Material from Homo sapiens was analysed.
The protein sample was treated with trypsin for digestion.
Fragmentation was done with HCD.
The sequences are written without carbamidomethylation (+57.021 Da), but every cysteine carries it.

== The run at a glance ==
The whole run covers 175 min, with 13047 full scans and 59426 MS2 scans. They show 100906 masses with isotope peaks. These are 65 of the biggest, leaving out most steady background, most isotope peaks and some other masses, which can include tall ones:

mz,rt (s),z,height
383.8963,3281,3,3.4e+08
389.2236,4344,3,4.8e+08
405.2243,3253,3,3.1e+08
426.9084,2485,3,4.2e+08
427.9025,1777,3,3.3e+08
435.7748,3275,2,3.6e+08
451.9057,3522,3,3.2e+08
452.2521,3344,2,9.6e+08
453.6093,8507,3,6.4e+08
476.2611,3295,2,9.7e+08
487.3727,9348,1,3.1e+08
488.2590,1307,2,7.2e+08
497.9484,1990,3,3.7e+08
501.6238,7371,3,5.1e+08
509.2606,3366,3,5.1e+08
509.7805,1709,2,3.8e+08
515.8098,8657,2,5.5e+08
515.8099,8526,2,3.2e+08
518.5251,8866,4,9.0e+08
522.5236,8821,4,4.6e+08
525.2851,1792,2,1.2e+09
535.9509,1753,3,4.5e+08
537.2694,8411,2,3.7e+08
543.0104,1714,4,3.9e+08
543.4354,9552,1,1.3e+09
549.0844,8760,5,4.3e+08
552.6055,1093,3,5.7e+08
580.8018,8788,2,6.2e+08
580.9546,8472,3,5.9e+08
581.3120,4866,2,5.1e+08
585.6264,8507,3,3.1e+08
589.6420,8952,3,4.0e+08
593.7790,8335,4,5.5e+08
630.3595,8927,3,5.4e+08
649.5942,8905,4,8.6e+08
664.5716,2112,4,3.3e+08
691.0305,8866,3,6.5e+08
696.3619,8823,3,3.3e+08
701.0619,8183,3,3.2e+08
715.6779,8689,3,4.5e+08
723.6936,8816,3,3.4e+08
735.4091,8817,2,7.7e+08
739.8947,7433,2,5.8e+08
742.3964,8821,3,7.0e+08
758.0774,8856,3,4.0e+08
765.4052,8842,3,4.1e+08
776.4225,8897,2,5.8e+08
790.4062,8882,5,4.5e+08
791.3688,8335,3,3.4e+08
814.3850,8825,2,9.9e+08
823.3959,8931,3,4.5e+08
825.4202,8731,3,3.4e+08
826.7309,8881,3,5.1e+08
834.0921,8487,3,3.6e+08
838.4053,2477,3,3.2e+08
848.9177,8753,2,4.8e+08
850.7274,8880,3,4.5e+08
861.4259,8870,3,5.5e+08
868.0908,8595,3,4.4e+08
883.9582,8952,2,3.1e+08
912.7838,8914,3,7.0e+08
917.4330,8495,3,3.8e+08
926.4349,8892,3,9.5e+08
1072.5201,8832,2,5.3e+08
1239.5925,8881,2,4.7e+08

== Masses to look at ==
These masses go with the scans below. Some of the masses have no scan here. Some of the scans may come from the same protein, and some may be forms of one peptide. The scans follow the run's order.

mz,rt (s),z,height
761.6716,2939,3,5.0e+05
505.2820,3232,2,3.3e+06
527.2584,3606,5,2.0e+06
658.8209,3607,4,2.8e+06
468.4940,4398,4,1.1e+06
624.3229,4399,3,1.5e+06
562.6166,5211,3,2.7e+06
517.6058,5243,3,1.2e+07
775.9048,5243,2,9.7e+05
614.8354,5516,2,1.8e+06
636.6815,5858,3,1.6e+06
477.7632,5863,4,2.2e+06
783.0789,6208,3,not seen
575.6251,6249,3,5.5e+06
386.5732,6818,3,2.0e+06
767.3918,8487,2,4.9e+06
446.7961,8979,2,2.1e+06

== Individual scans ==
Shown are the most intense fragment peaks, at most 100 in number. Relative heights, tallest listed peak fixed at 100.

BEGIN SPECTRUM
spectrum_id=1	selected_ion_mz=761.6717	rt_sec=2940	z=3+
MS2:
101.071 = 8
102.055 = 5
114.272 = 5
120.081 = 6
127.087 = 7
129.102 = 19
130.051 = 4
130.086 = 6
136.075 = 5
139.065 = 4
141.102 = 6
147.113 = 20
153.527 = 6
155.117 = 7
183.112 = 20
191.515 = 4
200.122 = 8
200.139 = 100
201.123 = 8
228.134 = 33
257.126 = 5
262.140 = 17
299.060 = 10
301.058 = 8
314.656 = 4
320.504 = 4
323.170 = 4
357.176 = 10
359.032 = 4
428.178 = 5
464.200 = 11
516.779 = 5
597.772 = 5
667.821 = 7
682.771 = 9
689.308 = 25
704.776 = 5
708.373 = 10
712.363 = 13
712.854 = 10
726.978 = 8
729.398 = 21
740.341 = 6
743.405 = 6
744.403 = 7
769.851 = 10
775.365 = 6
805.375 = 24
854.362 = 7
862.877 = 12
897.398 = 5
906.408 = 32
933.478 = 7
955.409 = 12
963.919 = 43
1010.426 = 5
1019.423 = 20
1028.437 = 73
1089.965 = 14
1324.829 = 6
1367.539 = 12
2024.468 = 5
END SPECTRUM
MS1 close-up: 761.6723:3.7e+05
Fragment annotation: 147.113 -> y1 +K; 262.140 -> y2 +D; 464.200 -> y4 +SD; 689.308 -> y6 +PQ; 769.851 -> y13²⁺; 805.375 -> y14²⁺ +A; 906.408 -> y16²⁺ +SD; 963.919 -> y17²⁺ +D; 1028.437 -> y18²⁺ +E; 228.134 -> b2 +NL; 357.176 -> b3 +E; 129.102 -> y1-H2O; 130.086 -> y1-NH3; 897.398 -> y16-H2O²⁺; 955.409 -> y17-NH3²⁺; 1019.423 -> y18-H2O²⁺; 200.139 -> a2; 428.178 -> int. PQSD; 101.071 -> immonium Q; 102.055 -> immonium E; 136.075 -> immonium Y
Leading candidate: NLEDSDASVERSQYPQSDDK
Confidence in the match: 99%
Source protein: Arf-GAP with Rho-GAP domain, ANK repeat and PH domain-containing protein 2 (ARAP2, Q8WZ64)

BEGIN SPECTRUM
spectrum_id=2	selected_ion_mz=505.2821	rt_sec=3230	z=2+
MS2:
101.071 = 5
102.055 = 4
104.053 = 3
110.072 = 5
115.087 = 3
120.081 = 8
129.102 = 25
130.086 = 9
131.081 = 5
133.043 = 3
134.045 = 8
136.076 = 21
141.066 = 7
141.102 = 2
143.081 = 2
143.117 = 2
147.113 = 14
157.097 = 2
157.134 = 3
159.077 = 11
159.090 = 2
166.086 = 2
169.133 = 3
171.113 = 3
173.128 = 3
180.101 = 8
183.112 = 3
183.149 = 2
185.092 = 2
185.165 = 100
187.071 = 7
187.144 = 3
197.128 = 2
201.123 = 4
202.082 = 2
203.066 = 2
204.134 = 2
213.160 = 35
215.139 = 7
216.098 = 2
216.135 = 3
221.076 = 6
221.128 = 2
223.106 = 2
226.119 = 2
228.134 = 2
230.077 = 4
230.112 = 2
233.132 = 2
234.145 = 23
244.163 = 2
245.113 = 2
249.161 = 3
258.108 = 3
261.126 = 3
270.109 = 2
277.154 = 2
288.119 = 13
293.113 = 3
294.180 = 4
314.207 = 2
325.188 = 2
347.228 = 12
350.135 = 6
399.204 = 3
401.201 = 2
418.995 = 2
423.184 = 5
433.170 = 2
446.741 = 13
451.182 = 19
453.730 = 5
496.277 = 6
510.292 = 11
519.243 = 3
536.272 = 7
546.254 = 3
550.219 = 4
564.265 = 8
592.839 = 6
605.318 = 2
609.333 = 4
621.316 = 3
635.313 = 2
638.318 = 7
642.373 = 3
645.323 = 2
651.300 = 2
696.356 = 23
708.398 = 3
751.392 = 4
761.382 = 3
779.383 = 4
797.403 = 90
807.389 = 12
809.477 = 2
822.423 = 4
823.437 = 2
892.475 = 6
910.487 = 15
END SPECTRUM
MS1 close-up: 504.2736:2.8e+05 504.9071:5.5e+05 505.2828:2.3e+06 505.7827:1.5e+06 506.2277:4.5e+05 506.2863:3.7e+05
Fragment annotation: 147.113 -> y1 +K; 234.145 -> y2 +S; 347.228 -> y3 +I; 510.292 -> y4 +Y; 696.356 -> y6 +GE; 797.403 -> y7 +T; 399.204 -> y7²⁺; 910.487 -> y8 +L; 213.160 -> b2 +VL; 314.207 -> b3 +T; 129.102 -> y1-H2O; 130.086 -> y1-NH3; 216.135 -> y2-H2O; 892.475 -> y8-H2O; 446.741 -> y8-H2O²⁺; 645.323 -> b6-H2O; 185.165 -> a2; 496.277 -> p-H2O²⁺; 131.081 -> int. TG-CO; 141.066 -> int. TG-H2O; 159.077 -> int. TG; 173.128 -> int. IS-CO; 183.112 -> int. IS-H2O; 187.071 -> int. GE; 187.144 -> int. LT-CO; 197.128 -> int. LT-H2O; 201.123 -> int. IS; 215.139 -> int. LT; 249.161 -> int. YI-CO; 270.109 -> int. TGE-H2O; 277.154 -> int. YI; 288.119 -> int. TGE; 293.113 -> int. EY; 350.135 -> int. GEY; 401.201 -> int. LTGE; 451.182 -> int. TGEY; 102.055 -> immonium E; 136.076 -> immonium Y
Leading candidate: VLTGEYISK
Confidence in the match: 99%
Source protein: Actin-binding LIM protein 1 (ABLIM1, O14639)

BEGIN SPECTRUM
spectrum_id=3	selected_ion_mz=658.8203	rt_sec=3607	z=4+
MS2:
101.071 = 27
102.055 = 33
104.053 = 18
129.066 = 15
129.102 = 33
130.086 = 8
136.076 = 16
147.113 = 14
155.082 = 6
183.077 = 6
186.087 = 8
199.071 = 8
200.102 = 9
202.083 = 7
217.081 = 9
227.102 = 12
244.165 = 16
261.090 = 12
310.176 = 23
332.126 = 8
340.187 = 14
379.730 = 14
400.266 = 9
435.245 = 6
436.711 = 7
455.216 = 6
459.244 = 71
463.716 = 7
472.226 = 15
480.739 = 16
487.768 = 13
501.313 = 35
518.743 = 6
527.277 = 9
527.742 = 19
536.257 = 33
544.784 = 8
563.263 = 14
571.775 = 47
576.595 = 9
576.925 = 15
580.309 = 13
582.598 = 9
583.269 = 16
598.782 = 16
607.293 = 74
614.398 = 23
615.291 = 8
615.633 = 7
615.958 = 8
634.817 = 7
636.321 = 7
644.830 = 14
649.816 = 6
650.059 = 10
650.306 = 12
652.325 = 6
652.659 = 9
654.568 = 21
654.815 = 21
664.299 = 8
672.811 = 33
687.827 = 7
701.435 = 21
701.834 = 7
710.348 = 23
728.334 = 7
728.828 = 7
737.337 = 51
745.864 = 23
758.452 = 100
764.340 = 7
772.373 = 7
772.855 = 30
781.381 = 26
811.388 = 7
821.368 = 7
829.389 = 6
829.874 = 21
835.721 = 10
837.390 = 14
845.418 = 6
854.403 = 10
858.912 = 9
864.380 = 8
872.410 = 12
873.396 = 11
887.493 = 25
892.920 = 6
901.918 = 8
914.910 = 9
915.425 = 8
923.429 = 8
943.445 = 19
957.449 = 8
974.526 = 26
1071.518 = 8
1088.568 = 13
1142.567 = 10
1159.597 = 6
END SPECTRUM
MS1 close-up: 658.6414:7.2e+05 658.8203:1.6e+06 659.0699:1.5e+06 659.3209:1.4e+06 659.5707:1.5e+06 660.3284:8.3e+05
Fragment annotation: 147.113 -> y1 +K; 244.165 -> y2 +P; 400.266 -> y3 +R; 501.313 -> y4 +T; 614.398 -> y5 +L; 701.435 -> y6 +S; 758.452 -> y7 +G; 379.730 -> y7²⁺; 887.493 -> y8 +E; 974.526 -> y9 +S; 487.768 -> y9²⁺; 1088.568 -> y10 +N; 544.784 -> y10²⁺; 1159.597 -> y11 +A; 580.309 -> y11²⁺; 644.830 -> y12²⁺ +E; 710.348 -> y13²⁺ +M; 745.864 -> y14²⁺ +A; 781.381 -> y15²⁺ +A; 845.418 -> y16²⁺ +Q; 872.410 -> b7; 436.711 -> b7²⁺; 943.445 -> b8 +A; 472.226 -> b8²⁺; 536.257 -> b9²⁺ +Q; 571.775 -> b10²⁺ +A; 607.293 -> b11²⁺ +A; 672.811 -> b12²⁺ +M; 737.337 -> b13²⁺ +E; 772.855 -> b14²⁺ +A; 829.874 -> b15²⁺ +N; 873.396 -> b16²⁺ +S; 582.598 -> b16³⁺; 829.389 -> b23³⁺; 129.102 -> y1-H2O; 130.086 -> y1-NH3; 435.245 -> y8-H2O²⁺; 1142.567 -> y11-NH3; 636.321 -> y12-NH3²⁺; 701.834 -> y13-NH3²⁺; 772.373 -> y15-H2O²⁺; 854.403 -> b7-H2O; 463.716 -> b8-NH3²⁺; 527.742 -> b9-NH3²⁺; 563.263 -> b10-NH3²⁺; 598.782 -> b11-NH3²⁺; 664.299 -> b12-NH3²⁺; 728.334 -> b13-H2O²⁺; 728.828 -> b13-NH3²⁺; 764.340 -> b14-NH3²⁺; 821.368 -> b15-NH3²⁺; 864.380 -> b16-H2O²⁺; 654.568 -> p-NH3⁴⁺; 186.087 -> int. AN; 199.071 -> int. SE-H2O; 200.102 -> int. AQ; 202.083 -> int. NS; 217.081 -> int. SE; 261.090 -> int. ME; 332.126 -> int. AME; 101.071 -> immonium Q; 102.055 -> immonium E; 104.053 -> immonium M; 654.815 -> p-NH3⁴⁺ M+1
Leading candidate: KEEREAEAQAAMEANSEGSLTRPK
Confidence in the match: 99%
Source protein: Complexin-1 (CPLX1, O14810)

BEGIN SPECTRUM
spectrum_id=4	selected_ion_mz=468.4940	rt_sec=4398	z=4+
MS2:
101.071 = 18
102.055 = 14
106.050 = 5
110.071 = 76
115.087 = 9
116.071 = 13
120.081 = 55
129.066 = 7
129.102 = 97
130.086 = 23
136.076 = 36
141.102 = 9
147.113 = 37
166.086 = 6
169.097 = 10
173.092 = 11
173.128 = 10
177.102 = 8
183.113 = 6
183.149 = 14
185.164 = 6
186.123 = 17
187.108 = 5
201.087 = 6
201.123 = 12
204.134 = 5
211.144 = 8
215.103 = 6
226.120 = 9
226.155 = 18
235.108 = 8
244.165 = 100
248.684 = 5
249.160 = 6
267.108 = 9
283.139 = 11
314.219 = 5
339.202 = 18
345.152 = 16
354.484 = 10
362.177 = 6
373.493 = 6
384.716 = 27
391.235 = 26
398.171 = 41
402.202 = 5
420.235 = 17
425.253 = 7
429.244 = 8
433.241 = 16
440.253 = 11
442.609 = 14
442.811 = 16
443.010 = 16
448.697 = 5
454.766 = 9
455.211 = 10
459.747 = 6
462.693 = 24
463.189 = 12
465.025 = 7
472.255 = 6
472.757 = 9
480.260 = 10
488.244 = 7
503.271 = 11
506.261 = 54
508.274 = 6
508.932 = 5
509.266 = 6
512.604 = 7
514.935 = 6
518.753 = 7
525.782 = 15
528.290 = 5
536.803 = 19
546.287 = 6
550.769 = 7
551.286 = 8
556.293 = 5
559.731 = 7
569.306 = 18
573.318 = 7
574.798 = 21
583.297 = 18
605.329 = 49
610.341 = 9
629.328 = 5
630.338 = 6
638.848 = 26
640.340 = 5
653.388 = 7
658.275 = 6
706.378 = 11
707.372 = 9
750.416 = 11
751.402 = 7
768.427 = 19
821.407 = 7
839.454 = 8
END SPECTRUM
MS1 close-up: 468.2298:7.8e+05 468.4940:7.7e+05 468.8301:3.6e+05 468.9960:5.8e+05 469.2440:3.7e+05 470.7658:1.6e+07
Fragment annotation: 147.113 -> y1 +K; 244.165 -> y2 +P; 391.235 -> y3 +F; 506.261 -> y4 +D; 605.329 -> y5 +V; 706.378 -> y6 +T; 821.407 -> y7 +D; 186.123 -> b2 +GK; 314.219 -> b3 +K; 768.427 -> b7; 384.716 -> b7²⁺; 433.241 -> b8²⁺ +P; 525.782 -> b10²⁺ +AN; 583.297 -> b11²⁺ +D; 129.102 -> y1-H2O; 130.086 -> y1-NH3; 226.155 -> y2-H2O; 488.244 -> y4-H2O; 402.202 -> y7-H2O²⁺; 169.097 -> b2-NH3; 750.416 -> b7-H2O; 751.402 -> b7-NH3; 283.139 -> int. PAN; 455.211 -> int. PIED; 102.055 -> immonium E; 120.081 -> immonium F
Leading candidate: GKKPIEDPANDTVDFPK
Confidence in the match: 99%
Source protein: Catenin delta-1 (CTNND1, O60716)

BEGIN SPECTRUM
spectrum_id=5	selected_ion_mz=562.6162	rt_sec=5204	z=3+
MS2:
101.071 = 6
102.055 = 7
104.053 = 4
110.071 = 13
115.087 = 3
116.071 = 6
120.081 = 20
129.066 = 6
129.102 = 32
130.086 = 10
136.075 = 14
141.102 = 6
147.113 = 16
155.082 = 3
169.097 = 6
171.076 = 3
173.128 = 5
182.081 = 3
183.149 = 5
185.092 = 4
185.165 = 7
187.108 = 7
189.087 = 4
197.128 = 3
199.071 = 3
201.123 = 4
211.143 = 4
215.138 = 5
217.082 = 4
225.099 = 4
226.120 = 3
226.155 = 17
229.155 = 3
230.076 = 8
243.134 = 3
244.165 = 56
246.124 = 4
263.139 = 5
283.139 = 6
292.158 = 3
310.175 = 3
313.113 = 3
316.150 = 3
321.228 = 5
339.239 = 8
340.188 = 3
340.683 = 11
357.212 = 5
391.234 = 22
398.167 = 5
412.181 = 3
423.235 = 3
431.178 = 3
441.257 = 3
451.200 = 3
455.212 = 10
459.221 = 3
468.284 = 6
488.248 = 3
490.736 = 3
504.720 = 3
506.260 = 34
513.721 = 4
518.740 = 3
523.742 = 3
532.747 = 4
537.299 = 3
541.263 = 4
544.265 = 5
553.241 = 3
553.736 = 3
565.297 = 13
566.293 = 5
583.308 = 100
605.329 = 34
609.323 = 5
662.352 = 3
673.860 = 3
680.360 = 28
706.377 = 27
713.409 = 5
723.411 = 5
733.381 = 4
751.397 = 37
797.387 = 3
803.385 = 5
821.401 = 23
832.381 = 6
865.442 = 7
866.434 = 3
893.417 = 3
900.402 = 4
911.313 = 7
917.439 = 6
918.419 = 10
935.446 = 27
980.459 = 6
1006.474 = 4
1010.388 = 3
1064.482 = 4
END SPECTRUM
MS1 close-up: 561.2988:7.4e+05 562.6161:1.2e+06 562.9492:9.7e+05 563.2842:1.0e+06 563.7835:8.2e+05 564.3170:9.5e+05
Against scan 4, this peptide measures about 185.12 Da lighter. The peaks in common include that scan's y1, y2, y3, y4, y5, y6 and y7. Shifted by that mass, divided by the ion's charge: that scan's b7 to 583.308 (b5 here), b7²⁺ to 292.158 (b5²⁺ here), b8²⁺ to 340.683 (b6²⁺ here), b11²⁺ to 490.736 (b9²⁺ here).
Fragment annotation: 147.113 -> y1 +K; 244.165 -> y2 +P; 391.234 -> y3 +F; 506.260 -> y4 +D; 605.329 -> y5 +V; 706.377 -> y6 +T; 821.401 -> y7 +D; 935.446 -> y8 +N; 1006.474 -> y9 +A; 226.155 -> b2 +KP; 339.239 -> b3 +I; 468.284 -> b4 +E; 583.308 -> b5 +D; 292.158 -> b5²⁺; 680.360 -> b6 +P; 340.683 -> b6²⁺; 751.397 -> b7 +A; 865.442 -> b8 +N; 980.459 -> b9 +D; 490.736 -> b9²⁺; 541.263 -> b10²⁺ +T; 129.102 -> y1-H2O; 130.086 -> y1-NH3; 488.248 -> y4-H2O; 803.385 -> y7-H2O; 917.439 -> y8-H2O; 918.419 -> y8-NH3; 459.221 -> y8-H2O²⁺; 321.228 -> b3-H2O; 565.297 -> b5-H2O; 662.352 -> b6-H2O; 733.381 -> b7-H2O; 1064.482 -> b10-NH3; 532.747 -> b10-NH3²⁺; 141.102 -> int. PA-CO; 169.097 -> int. PA; 173.128 -> int. TV-CO; 183.149 -> int. PI-CO; 189.087 -> int. DT-CO; 199.071 -> int. DT-H2O; 201.123 -> int. TV; 211.143 -> int. PI; 215.138 -> int. IE-CO; 217.082 -> int. DT; 230.076 -> int. ND; 243.134 -> int. IE; 283.139 -> int. PAN; 316.150 -> int. DTV; 340.188 -> int. PIE; 398.167 -> int. DPAN; 431.178 -> int. DTVD; 455.212 -> int. PIED; 102.055 -> immonium E; 120.081 -> immonium F
Leading candidate: KPIEDPANDTVDFPK
Confidence in the match: 99%
Source protein: Catenin delta-1 (CTNND1, O60716)

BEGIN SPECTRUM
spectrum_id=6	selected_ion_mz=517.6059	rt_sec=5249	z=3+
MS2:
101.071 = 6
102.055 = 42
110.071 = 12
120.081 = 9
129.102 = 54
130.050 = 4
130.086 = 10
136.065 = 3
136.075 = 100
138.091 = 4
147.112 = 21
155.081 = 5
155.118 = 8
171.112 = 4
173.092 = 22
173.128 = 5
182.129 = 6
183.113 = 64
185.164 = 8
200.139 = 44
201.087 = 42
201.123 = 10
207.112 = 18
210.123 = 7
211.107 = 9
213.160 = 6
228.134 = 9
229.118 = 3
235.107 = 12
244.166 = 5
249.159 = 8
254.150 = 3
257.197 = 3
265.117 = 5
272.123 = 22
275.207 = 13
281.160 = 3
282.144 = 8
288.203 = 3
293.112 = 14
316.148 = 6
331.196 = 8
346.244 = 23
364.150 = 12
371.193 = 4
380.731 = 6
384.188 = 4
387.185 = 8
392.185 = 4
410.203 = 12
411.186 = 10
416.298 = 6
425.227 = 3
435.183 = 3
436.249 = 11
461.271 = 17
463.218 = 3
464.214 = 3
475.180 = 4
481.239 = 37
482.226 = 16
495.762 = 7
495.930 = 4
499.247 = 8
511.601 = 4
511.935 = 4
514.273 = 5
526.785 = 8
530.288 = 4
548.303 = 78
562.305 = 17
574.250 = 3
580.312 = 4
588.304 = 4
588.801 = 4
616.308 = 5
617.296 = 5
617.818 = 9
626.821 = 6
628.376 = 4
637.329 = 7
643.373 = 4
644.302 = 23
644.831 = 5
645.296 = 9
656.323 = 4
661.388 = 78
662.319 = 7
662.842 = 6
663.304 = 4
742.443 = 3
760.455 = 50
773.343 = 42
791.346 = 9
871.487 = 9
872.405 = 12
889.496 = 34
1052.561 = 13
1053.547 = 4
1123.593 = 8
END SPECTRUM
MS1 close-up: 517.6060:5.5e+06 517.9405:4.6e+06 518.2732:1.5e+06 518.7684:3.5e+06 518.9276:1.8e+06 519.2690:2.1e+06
Fragment annotation: 147.112 -> y1 +K; 275.207 -> y2 +K; 346.244 -> y3 +A; 461.271 -> y4 +D; 548.303 -> y5 +S; 661.388 -> y6 +L; 331.196 -> y6²⁺; 760.455 -> y7 +V; 380.731 -> y7²⁺; 889.496 -> y8 +E; 1052.561 -> y9 +Y; 526.785 -> y9²⁺; 1123.593 -> y10 +A; 562.305 -> y10²⁺; 626.821 -> y11²⁺ +E; 228.134 -> b2 +QV; 499.247 -> b5 +AEA; 662.319 -> b6 +Y; 129.102 -> y1-H2O; 130.086 -> y1-NH3; 257.197 -> y2-H2O; 530.288 -> y5-H2O; 643.373 -> y6-H2O; 742.443 -> y7-H2O; 871.487 -> y8-H2O; 436.249 -> y8-H2O²⁺; 617.818 -> y11-H2O²⁺; 210.123 -> b2-H2O; 211.107 -> b2-NH3; 281.160 -> b3-H2O; 282.144 -> b3-NH3; 410.203 -> b4-H2O; 411.186 -> b4-NH3; 481.239 -> b5-H2O; 482.226 -> b5-NH3; 644.302 -> b6-H2O; 773.343 -> b7-H2O; 872.405 -> b8-H2O; 101.071 -> a1; 200.139 -> a2; 511.601 -> p-H2O³⁺; 511.935 -> p-NH3³⁺; 171.112 -> int. VA; 173.092 -> int. AE-CO; 173.128 -> int. LS-CO; 183.113 -> int. LS-H2O; 185.164 -> int. VL-CO; 201.087 -> int. AE; 201.123 -> int. LS; 207.112 -> int. AY-CO; 213.160 -> int. VL; 229.118 -> int. EV; 235.107 -> int. AY; 265.117 -> int. YE-CO; 272.123 -> int. AEA; 293.112 -> int. YE; 316.148 -> int. LSD; 364.150 -> int. EAY; 371.193 -> int. VAEA; 387.185 -> int. LSDA; 435.183 -> int. AEAY; 463.218 -> int. AYEV; 102.055 -> immonium E; 136.075 -> immonium Y
Leading candidate: QVAEAYEVLSDAKK
Confidence in the match: 99%
Source protein: DnaJ homolog subfamily B member 6 (DNAJB6, O75190) (or a close relative)

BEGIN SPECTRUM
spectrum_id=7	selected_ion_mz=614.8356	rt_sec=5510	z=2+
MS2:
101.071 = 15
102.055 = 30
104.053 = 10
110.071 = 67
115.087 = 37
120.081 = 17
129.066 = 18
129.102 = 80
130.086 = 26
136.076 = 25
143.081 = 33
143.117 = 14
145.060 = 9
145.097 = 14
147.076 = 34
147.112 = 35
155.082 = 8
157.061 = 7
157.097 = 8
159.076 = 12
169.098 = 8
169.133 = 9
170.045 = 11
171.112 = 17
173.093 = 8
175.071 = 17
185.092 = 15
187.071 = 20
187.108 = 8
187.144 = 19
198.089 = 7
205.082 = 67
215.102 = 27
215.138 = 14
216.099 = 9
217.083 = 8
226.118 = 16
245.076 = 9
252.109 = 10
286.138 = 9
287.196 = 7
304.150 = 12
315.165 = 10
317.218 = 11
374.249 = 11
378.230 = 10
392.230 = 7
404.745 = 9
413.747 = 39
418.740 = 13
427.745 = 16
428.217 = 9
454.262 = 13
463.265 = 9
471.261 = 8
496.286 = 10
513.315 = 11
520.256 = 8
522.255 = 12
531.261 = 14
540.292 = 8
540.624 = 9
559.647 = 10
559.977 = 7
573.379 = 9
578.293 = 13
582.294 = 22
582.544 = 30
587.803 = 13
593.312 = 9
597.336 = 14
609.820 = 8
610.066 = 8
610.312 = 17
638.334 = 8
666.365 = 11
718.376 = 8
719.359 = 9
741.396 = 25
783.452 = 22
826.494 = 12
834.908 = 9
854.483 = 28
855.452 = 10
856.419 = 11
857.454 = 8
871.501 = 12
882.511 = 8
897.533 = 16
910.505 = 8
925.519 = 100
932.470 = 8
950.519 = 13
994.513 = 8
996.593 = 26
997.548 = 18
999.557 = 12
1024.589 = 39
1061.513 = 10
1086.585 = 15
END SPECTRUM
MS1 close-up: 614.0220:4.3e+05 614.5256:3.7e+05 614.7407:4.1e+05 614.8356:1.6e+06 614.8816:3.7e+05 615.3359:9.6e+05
Fragment annotation: 205.082 -> y2 +DA; 304.150 -> y3 +V; 871.501 -> y8; 999.557 -> y10 +GA; 1086.585 -> y11 +S; 143.081 -> b2 +AA; 471.261 -> b6; 741.396 -> b8 +RN; 854.483 -> b9 +L; 427.745 -> b9²⁺; 925.519 -> b10 +A; 463.265 -> b10²⁺; 1024.589 -> b11 +V; 187.071 -> y2-H2O; 286.138 -> y3-H2O; 418.740 -> b9-H2O²⁺; 454.262 -> b10-H2O²⁺; 115.087 -> a2; 996.593 -> a11; 198.089 -> int. ASG-H2O; 216.099 -> int. ASG
Leading candidate: AASGALRNLAVDA
Confidence in the match: 99%
Source protein: Catenin delta-1 (CTNND1, O60716)

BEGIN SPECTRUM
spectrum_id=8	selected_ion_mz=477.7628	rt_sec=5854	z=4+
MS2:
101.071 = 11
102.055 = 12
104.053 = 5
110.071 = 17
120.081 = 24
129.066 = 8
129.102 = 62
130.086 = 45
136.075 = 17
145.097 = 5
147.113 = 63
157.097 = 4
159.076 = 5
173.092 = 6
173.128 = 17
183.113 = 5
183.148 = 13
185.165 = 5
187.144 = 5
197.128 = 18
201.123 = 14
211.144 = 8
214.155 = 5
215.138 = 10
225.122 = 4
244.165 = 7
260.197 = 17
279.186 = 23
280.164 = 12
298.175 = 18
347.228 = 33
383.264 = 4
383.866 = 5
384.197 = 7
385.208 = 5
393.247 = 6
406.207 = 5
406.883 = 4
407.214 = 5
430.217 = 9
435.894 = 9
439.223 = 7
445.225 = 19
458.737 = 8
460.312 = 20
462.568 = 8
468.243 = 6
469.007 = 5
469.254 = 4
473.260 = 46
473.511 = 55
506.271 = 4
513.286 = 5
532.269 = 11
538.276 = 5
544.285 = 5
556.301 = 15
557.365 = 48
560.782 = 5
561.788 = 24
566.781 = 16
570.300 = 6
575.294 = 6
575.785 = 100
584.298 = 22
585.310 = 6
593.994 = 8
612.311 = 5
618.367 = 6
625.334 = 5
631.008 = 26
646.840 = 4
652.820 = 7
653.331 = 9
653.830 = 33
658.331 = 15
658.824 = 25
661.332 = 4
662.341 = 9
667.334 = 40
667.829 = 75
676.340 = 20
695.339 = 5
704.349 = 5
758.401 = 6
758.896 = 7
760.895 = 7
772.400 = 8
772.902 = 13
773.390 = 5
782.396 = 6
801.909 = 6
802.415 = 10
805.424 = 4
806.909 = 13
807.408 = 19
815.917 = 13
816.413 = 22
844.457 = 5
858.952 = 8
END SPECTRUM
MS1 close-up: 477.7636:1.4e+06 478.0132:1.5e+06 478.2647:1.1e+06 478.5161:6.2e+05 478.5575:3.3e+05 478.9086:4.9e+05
Fragment annotation: 147.113 -> y1 +K; 260.197 -> y2 +I; 347.228 -> y3 +S; 460.312 -> y4 +L; 557.365 -> y5 +P; 279.186 -> y5²⁺; 513.286 -> y13³⁺; 556.301 -> y14³⁺ +E; 593.994 -> y15³⁺ +I; 584.298 -> b9²⁺; 676.340 -> b11²⁺ +PS; 129.102 -> y1-H2O; 130.086 -> y1-NH3; 225.122 -> b2-NH3; 458.737 -> b7-NH3²⁺; 532.269 -> b8-NH3²⁺; 575.294 -> b9-H2O²⁺; 575.785 -> b9-NH3²⁺; 667.334 -> b11-H2O²⁺; 667.829 -> b11-NH3²⁺; 772.400 -> b13-H2O²⁺; 772.902 -> b13-NH3²⁺; 815.917 -> b14-H2O²⁺; 816.413 -> b14-NH3²⁺; 101.071 -> a1; 214.155 -> a2; 473.260 -> p-H2O⁴⁺; 473.511 -> p-NH3⁴⁺; 173.128 -> int. LS-CO; 183.113 -> int. LS-H2O; 183.148 -> int. PL-CO; 201.123 -> int. LS; 211.144 -> int. PL; 280.164 -> int. SPL-H2O; 298.175 -> int. SPL; 385.208 -> int. SPLS; 102.055 -> immonium E; 120.081 -> immonium F; 136.075 -> immonium Y
Leading candidate: QIERYSRFSPSPLSIK
Confidence in the match: 99%
Source protein: [Pyruvate dehydrogenase (acetyl-transferring)] kinase isozyme 3, mitochondrial (PDK3, Q15120)

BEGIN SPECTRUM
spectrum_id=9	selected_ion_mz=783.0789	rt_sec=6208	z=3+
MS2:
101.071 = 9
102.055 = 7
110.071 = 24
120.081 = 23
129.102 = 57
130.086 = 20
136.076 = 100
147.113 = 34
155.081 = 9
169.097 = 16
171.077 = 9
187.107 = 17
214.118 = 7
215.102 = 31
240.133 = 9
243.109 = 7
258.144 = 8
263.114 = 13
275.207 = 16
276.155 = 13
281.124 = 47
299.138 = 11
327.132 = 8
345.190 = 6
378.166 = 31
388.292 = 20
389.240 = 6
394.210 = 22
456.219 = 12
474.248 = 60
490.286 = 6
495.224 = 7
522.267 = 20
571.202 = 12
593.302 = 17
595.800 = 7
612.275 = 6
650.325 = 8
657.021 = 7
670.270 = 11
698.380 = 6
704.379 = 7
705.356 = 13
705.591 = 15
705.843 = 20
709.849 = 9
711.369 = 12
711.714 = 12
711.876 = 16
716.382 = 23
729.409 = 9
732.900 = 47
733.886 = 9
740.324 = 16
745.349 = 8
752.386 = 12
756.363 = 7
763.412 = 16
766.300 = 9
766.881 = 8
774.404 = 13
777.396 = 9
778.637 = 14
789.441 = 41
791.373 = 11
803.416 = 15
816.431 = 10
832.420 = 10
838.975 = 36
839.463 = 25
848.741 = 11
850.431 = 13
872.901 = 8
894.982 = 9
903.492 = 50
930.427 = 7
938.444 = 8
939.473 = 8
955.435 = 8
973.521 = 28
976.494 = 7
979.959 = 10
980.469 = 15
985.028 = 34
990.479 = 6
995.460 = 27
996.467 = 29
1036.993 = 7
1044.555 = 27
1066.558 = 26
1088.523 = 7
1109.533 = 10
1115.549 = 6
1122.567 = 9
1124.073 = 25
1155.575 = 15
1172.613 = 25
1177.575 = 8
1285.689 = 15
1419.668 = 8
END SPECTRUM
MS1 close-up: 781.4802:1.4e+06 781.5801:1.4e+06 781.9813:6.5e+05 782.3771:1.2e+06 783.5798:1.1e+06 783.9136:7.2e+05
Fragment annotation: 147.113 -> y1 +K; 275.207 -> y2 +K; 388.292 -> y3 +I; 729.409 -> y6 +PED; 732.900 -> y13²⁺; 789.441 -> y14²⁺ +L; 838.975 -> y15²⁺ +V; 903.492 -> y16²⁺ +E; 985.028 -> y17²⁺ +Y; 657.021 -> y17³⁺; 1066.558 -> y18²⁺ +Y; 1124.073 -> y19²⁺ +D; 215.102 -> b2 +VD; 378.166 -> b3 +Y; 670.270 -> b5 +YE; 979.959 -> b17²⁺; 129.102 -> y1-H2O; 130.086 -> y1-NH3; 894.982 -> y16-NH3²⁺; 1115.549 -> y19-NH3²⁺; 187.107 -> a2; 571.202 -> int. DYYE; 101.071 -> immonium Q; 102.055 -> immonium E; 110.071 -> immonium H; 136.076 -> immonium Y; 980.469 -> b17²⁺ M+1
Leading candidate: VDYYEVLGVQRHASPEDIKK isolated at M+1
Confidence in the match: 90%
Source protein: DnaJ homolog subfamily B member 6 (DNAJB6, O75190)

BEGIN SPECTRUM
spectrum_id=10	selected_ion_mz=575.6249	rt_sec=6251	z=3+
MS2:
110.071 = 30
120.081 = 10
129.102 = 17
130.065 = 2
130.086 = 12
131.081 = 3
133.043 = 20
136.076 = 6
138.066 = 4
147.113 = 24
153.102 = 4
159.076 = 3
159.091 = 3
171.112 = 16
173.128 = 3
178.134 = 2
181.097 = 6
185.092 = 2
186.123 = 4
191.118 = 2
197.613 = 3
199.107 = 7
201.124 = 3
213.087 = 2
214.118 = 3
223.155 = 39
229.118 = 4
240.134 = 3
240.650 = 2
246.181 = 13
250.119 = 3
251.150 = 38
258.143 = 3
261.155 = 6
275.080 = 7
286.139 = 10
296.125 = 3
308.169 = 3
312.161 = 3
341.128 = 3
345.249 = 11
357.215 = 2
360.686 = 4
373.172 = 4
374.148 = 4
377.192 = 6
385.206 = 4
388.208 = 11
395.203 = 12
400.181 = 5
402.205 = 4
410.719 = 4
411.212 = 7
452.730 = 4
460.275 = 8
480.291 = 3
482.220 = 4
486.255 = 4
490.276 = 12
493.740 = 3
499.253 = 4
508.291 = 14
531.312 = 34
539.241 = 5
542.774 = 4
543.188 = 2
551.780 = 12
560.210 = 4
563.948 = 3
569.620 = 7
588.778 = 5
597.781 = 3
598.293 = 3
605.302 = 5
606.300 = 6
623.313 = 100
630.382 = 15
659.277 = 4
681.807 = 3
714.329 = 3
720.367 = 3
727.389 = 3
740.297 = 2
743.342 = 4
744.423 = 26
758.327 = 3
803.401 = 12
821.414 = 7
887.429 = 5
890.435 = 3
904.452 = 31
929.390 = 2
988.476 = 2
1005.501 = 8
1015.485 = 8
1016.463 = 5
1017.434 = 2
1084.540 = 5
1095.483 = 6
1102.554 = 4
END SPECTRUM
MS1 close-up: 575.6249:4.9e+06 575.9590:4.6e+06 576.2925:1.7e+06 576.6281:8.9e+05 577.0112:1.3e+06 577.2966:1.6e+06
Fragment annotation: 147.113 -> y1 +K; 246.181 -> y2 +V; 345.249 -> y3 +V; 173.128 -> y3²⁺; 460.275 -> y4 +D; 531.312 -> y5 +A; 630.382 -> y6 +V; 744.423 -> y7 +N; 904.452 -> y8 +C; 452.730 -> y8²⁺; 1005.501 -> y9 +T; 1102.554 -> y10 +P; 551.780 -> y10²⁺; 251.150 -> b2 +HI; 308.169 -> b3 +G; 395.203 -> b4 +S; 508.291 -> b5 +I; 623.313 -> b6 +D; 312.161 -> b6²⁺; 720.367 -> b7 +P; 360.686 -> b7²⁺; 821.414 -> b8 +T; 411.212 -> b8²⁺; 1095.483 -> b10 +CN; 597.781 -> b11²⁺ +V; 129.102 -> y1-H2O; 130.086 -> y1-NH3; 887.429 -> y8-NH3; 988.476 -> y9-NH3; 1084.540 -> y10-H2O; 542.774 -> y10-H2O²⁺; 377.192 -> b4-H2O; 490.276 -> b5-H2O; 605.302 -> b6-H2O; 803.401 -> b8-H2O; 402.205 -> b8-H2O²⁺; 482.220 -> b9-H2O²⁺; 539.241 -> b10-H2O²⁺; 588.778 -> b11-H2O²⁺; 681.807 -> b13-H2O²⁺; 223.155 -> a2; 480.291 -> a5; 569.620 -> p-H2O³⁺; 171.112 -> int. IG; 181.097 -> int. PT-H2O; 185.092 -> int. DP-CO; 186.123 -> int. NV-CO; 199.107 -> int. PT; 201.124 -> int. SI; 213.087 -> int. DP; 214.118 -> int. NV; 229.118 -> int. ID; 240.134 -> int. IGS-H2O; 258.143 -> int. IGS; 275.080 -> int. CN; 286.139 -> int. VAD; 373.172 -> int. GSID; 374.148 -> int. CNV; 385.206 -> int. VADV; 400.181 -> int. NVAD; 110.071 -> immonium H; 133.043 -> immonium C(cam)
Leading candidate: HIGSIDPTCNVADVVK
Confidence in the match: 99%
Source protein: [Pyruvate dehydrogenase (acetyl-transferring)] kinase isozyme 3, mitochondrial (PDK3, Q15120)

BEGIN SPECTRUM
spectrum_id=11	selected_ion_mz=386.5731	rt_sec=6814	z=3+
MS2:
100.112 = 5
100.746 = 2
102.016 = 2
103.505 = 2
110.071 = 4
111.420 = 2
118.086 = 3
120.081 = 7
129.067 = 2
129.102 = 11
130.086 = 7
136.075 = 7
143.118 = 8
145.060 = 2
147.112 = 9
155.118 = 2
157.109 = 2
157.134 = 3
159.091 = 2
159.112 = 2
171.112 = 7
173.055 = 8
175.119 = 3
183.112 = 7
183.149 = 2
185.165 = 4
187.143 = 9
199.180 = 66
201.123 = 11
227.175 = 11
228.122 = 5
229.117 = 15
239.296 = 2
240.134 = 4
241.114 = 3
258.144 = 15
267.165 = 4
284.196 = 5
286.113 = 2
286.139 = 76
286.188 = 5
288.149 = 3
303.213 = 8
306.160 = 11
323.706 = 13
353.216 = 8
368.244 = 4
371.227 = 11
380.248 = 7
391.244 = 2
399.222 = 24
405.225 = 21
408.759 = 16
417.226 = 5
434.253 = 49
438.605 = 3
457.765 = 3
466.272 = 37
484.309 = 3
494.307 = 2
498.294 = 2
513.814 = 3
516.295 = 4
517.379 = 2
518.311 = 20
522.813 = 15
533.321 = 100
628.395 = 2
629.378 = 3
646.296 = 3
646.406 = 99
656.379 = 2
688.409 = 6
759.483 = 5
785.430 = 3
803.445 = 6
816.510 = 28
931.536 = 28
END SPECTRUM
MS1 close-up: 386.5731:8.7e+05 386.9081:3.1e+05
Fragment annotation: 147.112 -> y1 +K; 303.213 -> y2 +R; 434.253 -> y3 +M; 533.321 -> y4 +V; 267.165 -> y4²⁺; 646.406 -> y5 +L; 323.706 -> y5²⁺; 759.483 -> y6 +L; 380.248 -> y6²⁺; 816.510 -> y7 +G; 408.759 -> y7²⁺; 931.536 -> y8 +D; 466.272 -> y8²⁺; 522.813 -> y9²⁺ +I; 227.175 -> b2 +II; 399.222 -> b4 +DG; 129.102 -> y1-H2O; 130.086 -> y1-NH3; 286.188 -> y2-NH3; 417.226 -> y3-NH3; 516.295 -> y4-NH3; 629.378 -> y5-NH3; 199.180 -> a2; 371.227 -> a4; 143.118 -> int. GL-CO; 145.060 -> int. DG-CO; 171.112 -> int. GL; 173.055 -> int. DG; 201.123 -> int. ID-CO; 229.117 -> int. ID; 284.196 -> int. GLL; 286.139 -> int. IDG; 288.149 -> int. MR
Leading candidate: IIDGLLVMRK
Confidence in the match: 99%
Source protein: Peptidyl-prolyl cis-trans isomerase H (PPIH, O43447)

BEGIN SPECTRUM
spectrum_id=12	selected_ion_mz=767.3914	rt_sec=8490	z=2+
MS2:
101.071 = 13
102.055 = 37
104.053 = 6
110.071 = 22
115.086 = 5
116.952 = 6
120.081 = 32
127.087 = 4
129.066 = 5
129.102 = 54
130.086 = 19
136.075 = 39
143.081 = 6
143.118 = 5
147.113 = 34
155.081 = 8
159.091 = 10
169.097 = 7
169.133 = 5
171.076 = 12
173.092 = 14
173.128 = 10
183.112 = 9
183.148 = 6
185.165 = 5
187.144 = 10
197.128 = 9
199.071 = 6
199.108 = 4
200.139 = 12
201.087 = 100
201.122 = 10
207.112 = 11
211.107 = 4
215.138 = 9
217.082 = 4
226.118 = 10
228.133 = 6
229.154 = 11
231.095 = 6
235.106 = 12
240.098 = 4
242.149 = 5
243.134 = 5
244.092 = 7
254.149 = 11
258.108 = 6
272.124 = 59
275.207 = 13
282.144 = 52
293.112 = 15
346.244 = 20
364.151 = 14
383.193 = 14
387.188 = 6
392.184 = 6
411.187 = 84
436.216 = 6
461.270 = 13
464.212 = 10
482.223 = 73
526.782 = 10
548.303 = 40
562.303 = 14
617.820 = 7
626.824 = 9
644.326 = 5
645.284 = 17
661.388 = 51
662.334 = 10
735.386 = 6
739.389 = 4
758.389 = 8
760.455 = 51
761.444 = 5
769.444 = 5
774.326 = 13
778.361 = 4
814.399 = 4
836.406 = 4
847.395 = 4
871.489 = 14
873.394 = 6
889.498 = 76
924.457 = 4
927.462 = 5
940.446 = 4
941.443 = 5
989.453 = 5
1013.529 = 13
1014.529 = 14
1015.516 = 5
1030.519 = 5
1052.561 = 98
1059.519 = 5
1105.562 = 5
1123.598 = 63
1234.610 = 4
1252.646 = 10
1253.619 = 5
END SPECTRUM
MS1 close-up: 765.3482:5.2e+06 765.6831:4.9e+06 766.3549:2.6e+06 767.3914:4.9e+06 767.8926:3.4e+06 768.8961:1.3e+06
Compared with scan 6, this peptide measures about 17.03 Da lighter. The peaks in common include scan 6's y6, y7, y8, y9, y9²⁺, y10, y10²⁺ and y11²⁺. Shifted by that mass: that scan's b2 to 211.107, b5 to 482.223, b6 to 645.284.
Fragment annotation: 147.113 -> y1 +K; 275.207 -> y2 +K; 346.244 -> y3 +A; 461.270 -> y4 +D; 548.303 -> y5 +S; 661.388 -> y6 +L; 760.455 -> y7 +V; 889.498 -> y8 +E; 1052.561 -> y9 +Y; 526.782 -> y9²⁺; 1123.598 -> y10 +A; 562.303 -> y10²⁺; 1252.646 -> y11 +E; 626.824 -> y11²⁺; 211.107 -> b2 +(-17.03)-QV; 282.144 -> b3 +A; 411.187 -> b4 +E; 482.223 -> b5 +A; 645.284 -> b6 +Y; 774.326 -> b7 +E; 873.394 -> b8 +V; 129.102 -> y1-H2O; 130.086 -> y1-NH3; 871.489 -> y8-H2O; 617.820 -> y11-H2O²⁺; 464.212 -> b5-H2O; 183.112 -> a2; 254.149 -> a3; 383.193 -> a4; 758.389 -> p-H2O²⁺; 173.092 -> int. AE-CO; 173.128 -> int. LS-CO; 200.139 -> int. AK; 201.087 -> int. AE; 201.122 -> int. LS; 207.112 -> int. AY-CO; 235.106 -> int. AY; 272.124 -> int. AEA; 293.112 -> int. YE; 364.151 -> int. EAY; 387.188 -> int. LSDA; 101.071 -> immonium Q; 102.055 -> immonium E; 136.075 -> immonium Y
Leading candidate: (-17.03)-QVAEAYEVLSDAKK
Confidence in the match: 99%
Source protein: DnaJ homolog subfamily B member 6 (DNAJB6, O75190) (or a close relative)

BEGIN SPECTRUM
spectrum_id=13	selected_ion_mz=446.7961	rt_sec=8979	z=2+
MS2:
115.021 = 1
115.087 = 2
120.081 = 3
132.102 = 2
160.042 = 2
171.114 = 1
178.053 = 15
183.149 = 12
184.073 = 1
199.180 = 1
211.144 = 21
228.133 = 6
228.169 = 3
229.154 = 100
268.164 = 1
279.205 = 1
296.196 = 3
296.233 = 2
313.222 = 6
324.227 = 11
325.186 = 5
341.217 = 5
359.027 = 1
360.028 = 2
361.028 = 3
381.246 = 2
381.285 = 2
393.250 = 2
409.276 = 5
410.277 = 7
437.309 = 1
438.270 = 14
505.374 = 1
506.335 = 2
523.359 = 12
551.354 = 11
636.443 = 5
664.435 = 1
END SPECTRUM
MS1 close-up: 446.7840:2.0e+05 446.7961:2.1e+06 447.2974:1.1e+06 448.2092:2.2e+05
Fragment annotation: 132.102 -> y1 +I; 229.154 -> y2 +P; 171.114 -> b2 +IG; 228.133 -> b3 +G; 341.217 -> b4 +L; 438.270 -> b5 +P; 551.354 -> b6 +L; 664.435 -> b7 +I; 211.144 -> y2-H2O; 324.227 -> y3-H2O; 437.309 -> y4-H2O; 313.222 -> a4; 410.277 -> a5; 523.359 -> a6; 636.443 -> a7; 268.164 -> int. GLP; 325.186 -> int. GGLP; 381.246 -> int. GLPL
Leading candidate: IGGLPLIPI
Confidence in the match: 99%
Source protein: Arf-GAP with Rho-GAP domain, ANK repeat and PH domain-containing protein 2 (ARAP2, Q8WZ64)

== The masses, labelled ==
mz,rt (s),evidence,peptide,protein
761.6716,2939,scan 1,NLEDSDASVERSQYPQSDDK,ARAP2
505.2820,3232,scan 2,VLTGEYISK,ABLIM1
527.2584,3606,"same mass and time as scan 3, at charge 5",KEEREAEAQAAMEANSEGSLTRPK,CPLX1
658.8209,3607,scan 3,KEEREAEAQAAMEANSEGSLTRPK,CPLX1
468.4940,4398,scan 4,GKKPIEDPANDTVDFPK,CTNND1
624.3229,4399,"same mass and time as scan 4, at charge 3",GKKPIEDPANDTVDFPK,CTNND1
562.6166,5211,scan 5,KPIEDPANDTVDFPK,CTNND1
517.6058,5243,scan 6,QVAEAYEVLSDAKK,DNAJB6 (or a close relative)
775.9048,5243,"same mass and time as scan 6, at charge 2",QVAEAYEVLSDAKK,DNAJB6 (or a close relative)
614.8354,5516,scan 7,AASGALRNLAVDA,CTNND1
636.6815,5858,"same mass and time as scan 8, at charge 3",QIERYSRFSPSPLSIK,PDK3
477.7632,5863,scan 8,QIERYSRFSPSPLSIK,PDK3
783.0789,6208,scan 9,VDYYEVLGVQRHASPEDIKK isolated at M+1,DNAJB6
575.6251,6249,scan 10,HIGSIDPTCNVADVVK,PDK3
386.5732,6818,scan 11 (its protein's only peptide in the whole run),IIDGLLVMRK,PPIH (rests on one peptide)
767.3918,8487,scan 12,(-17.03)-QVAEAYEVLSDAKK,DNAJB6 (or a close relative)
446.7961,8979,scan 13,IGGLPLIPI,ARAP2

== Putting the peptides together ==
- Scans 1 and 13: 2 peptides of Arf-GAP with Rho-GAP domain, ANK repeat and PH domain-containing protein 2 (ARAP2, Q8WZ64). These scans cover residues 126-145 and 1559-1567 of its 1704 residues.
- Scans 4, 5 and 7: 3 peptides of Catenin delta-1 (CTNND1, O60716). These scans cover residues 632-648 and 729-741 of its 968 residues.
- Scans 6, 9 and 12: 2 peptides of DnaJ homolog subfamily B member 6 (DNAJB6, O75190). These scans cover residues 2-21 and 48-61 of its 326 residues. 1 of the peptides could also come from a close relative.
- Scans 8 and 10: 2 peptides of [Pyruvate dehydrogenase (acetyl-transferring)] kinase isozyme 3, mitochondrial (PDK3, Q15120). These scans cover residues 15-30 and 183-198 of its 406 residues.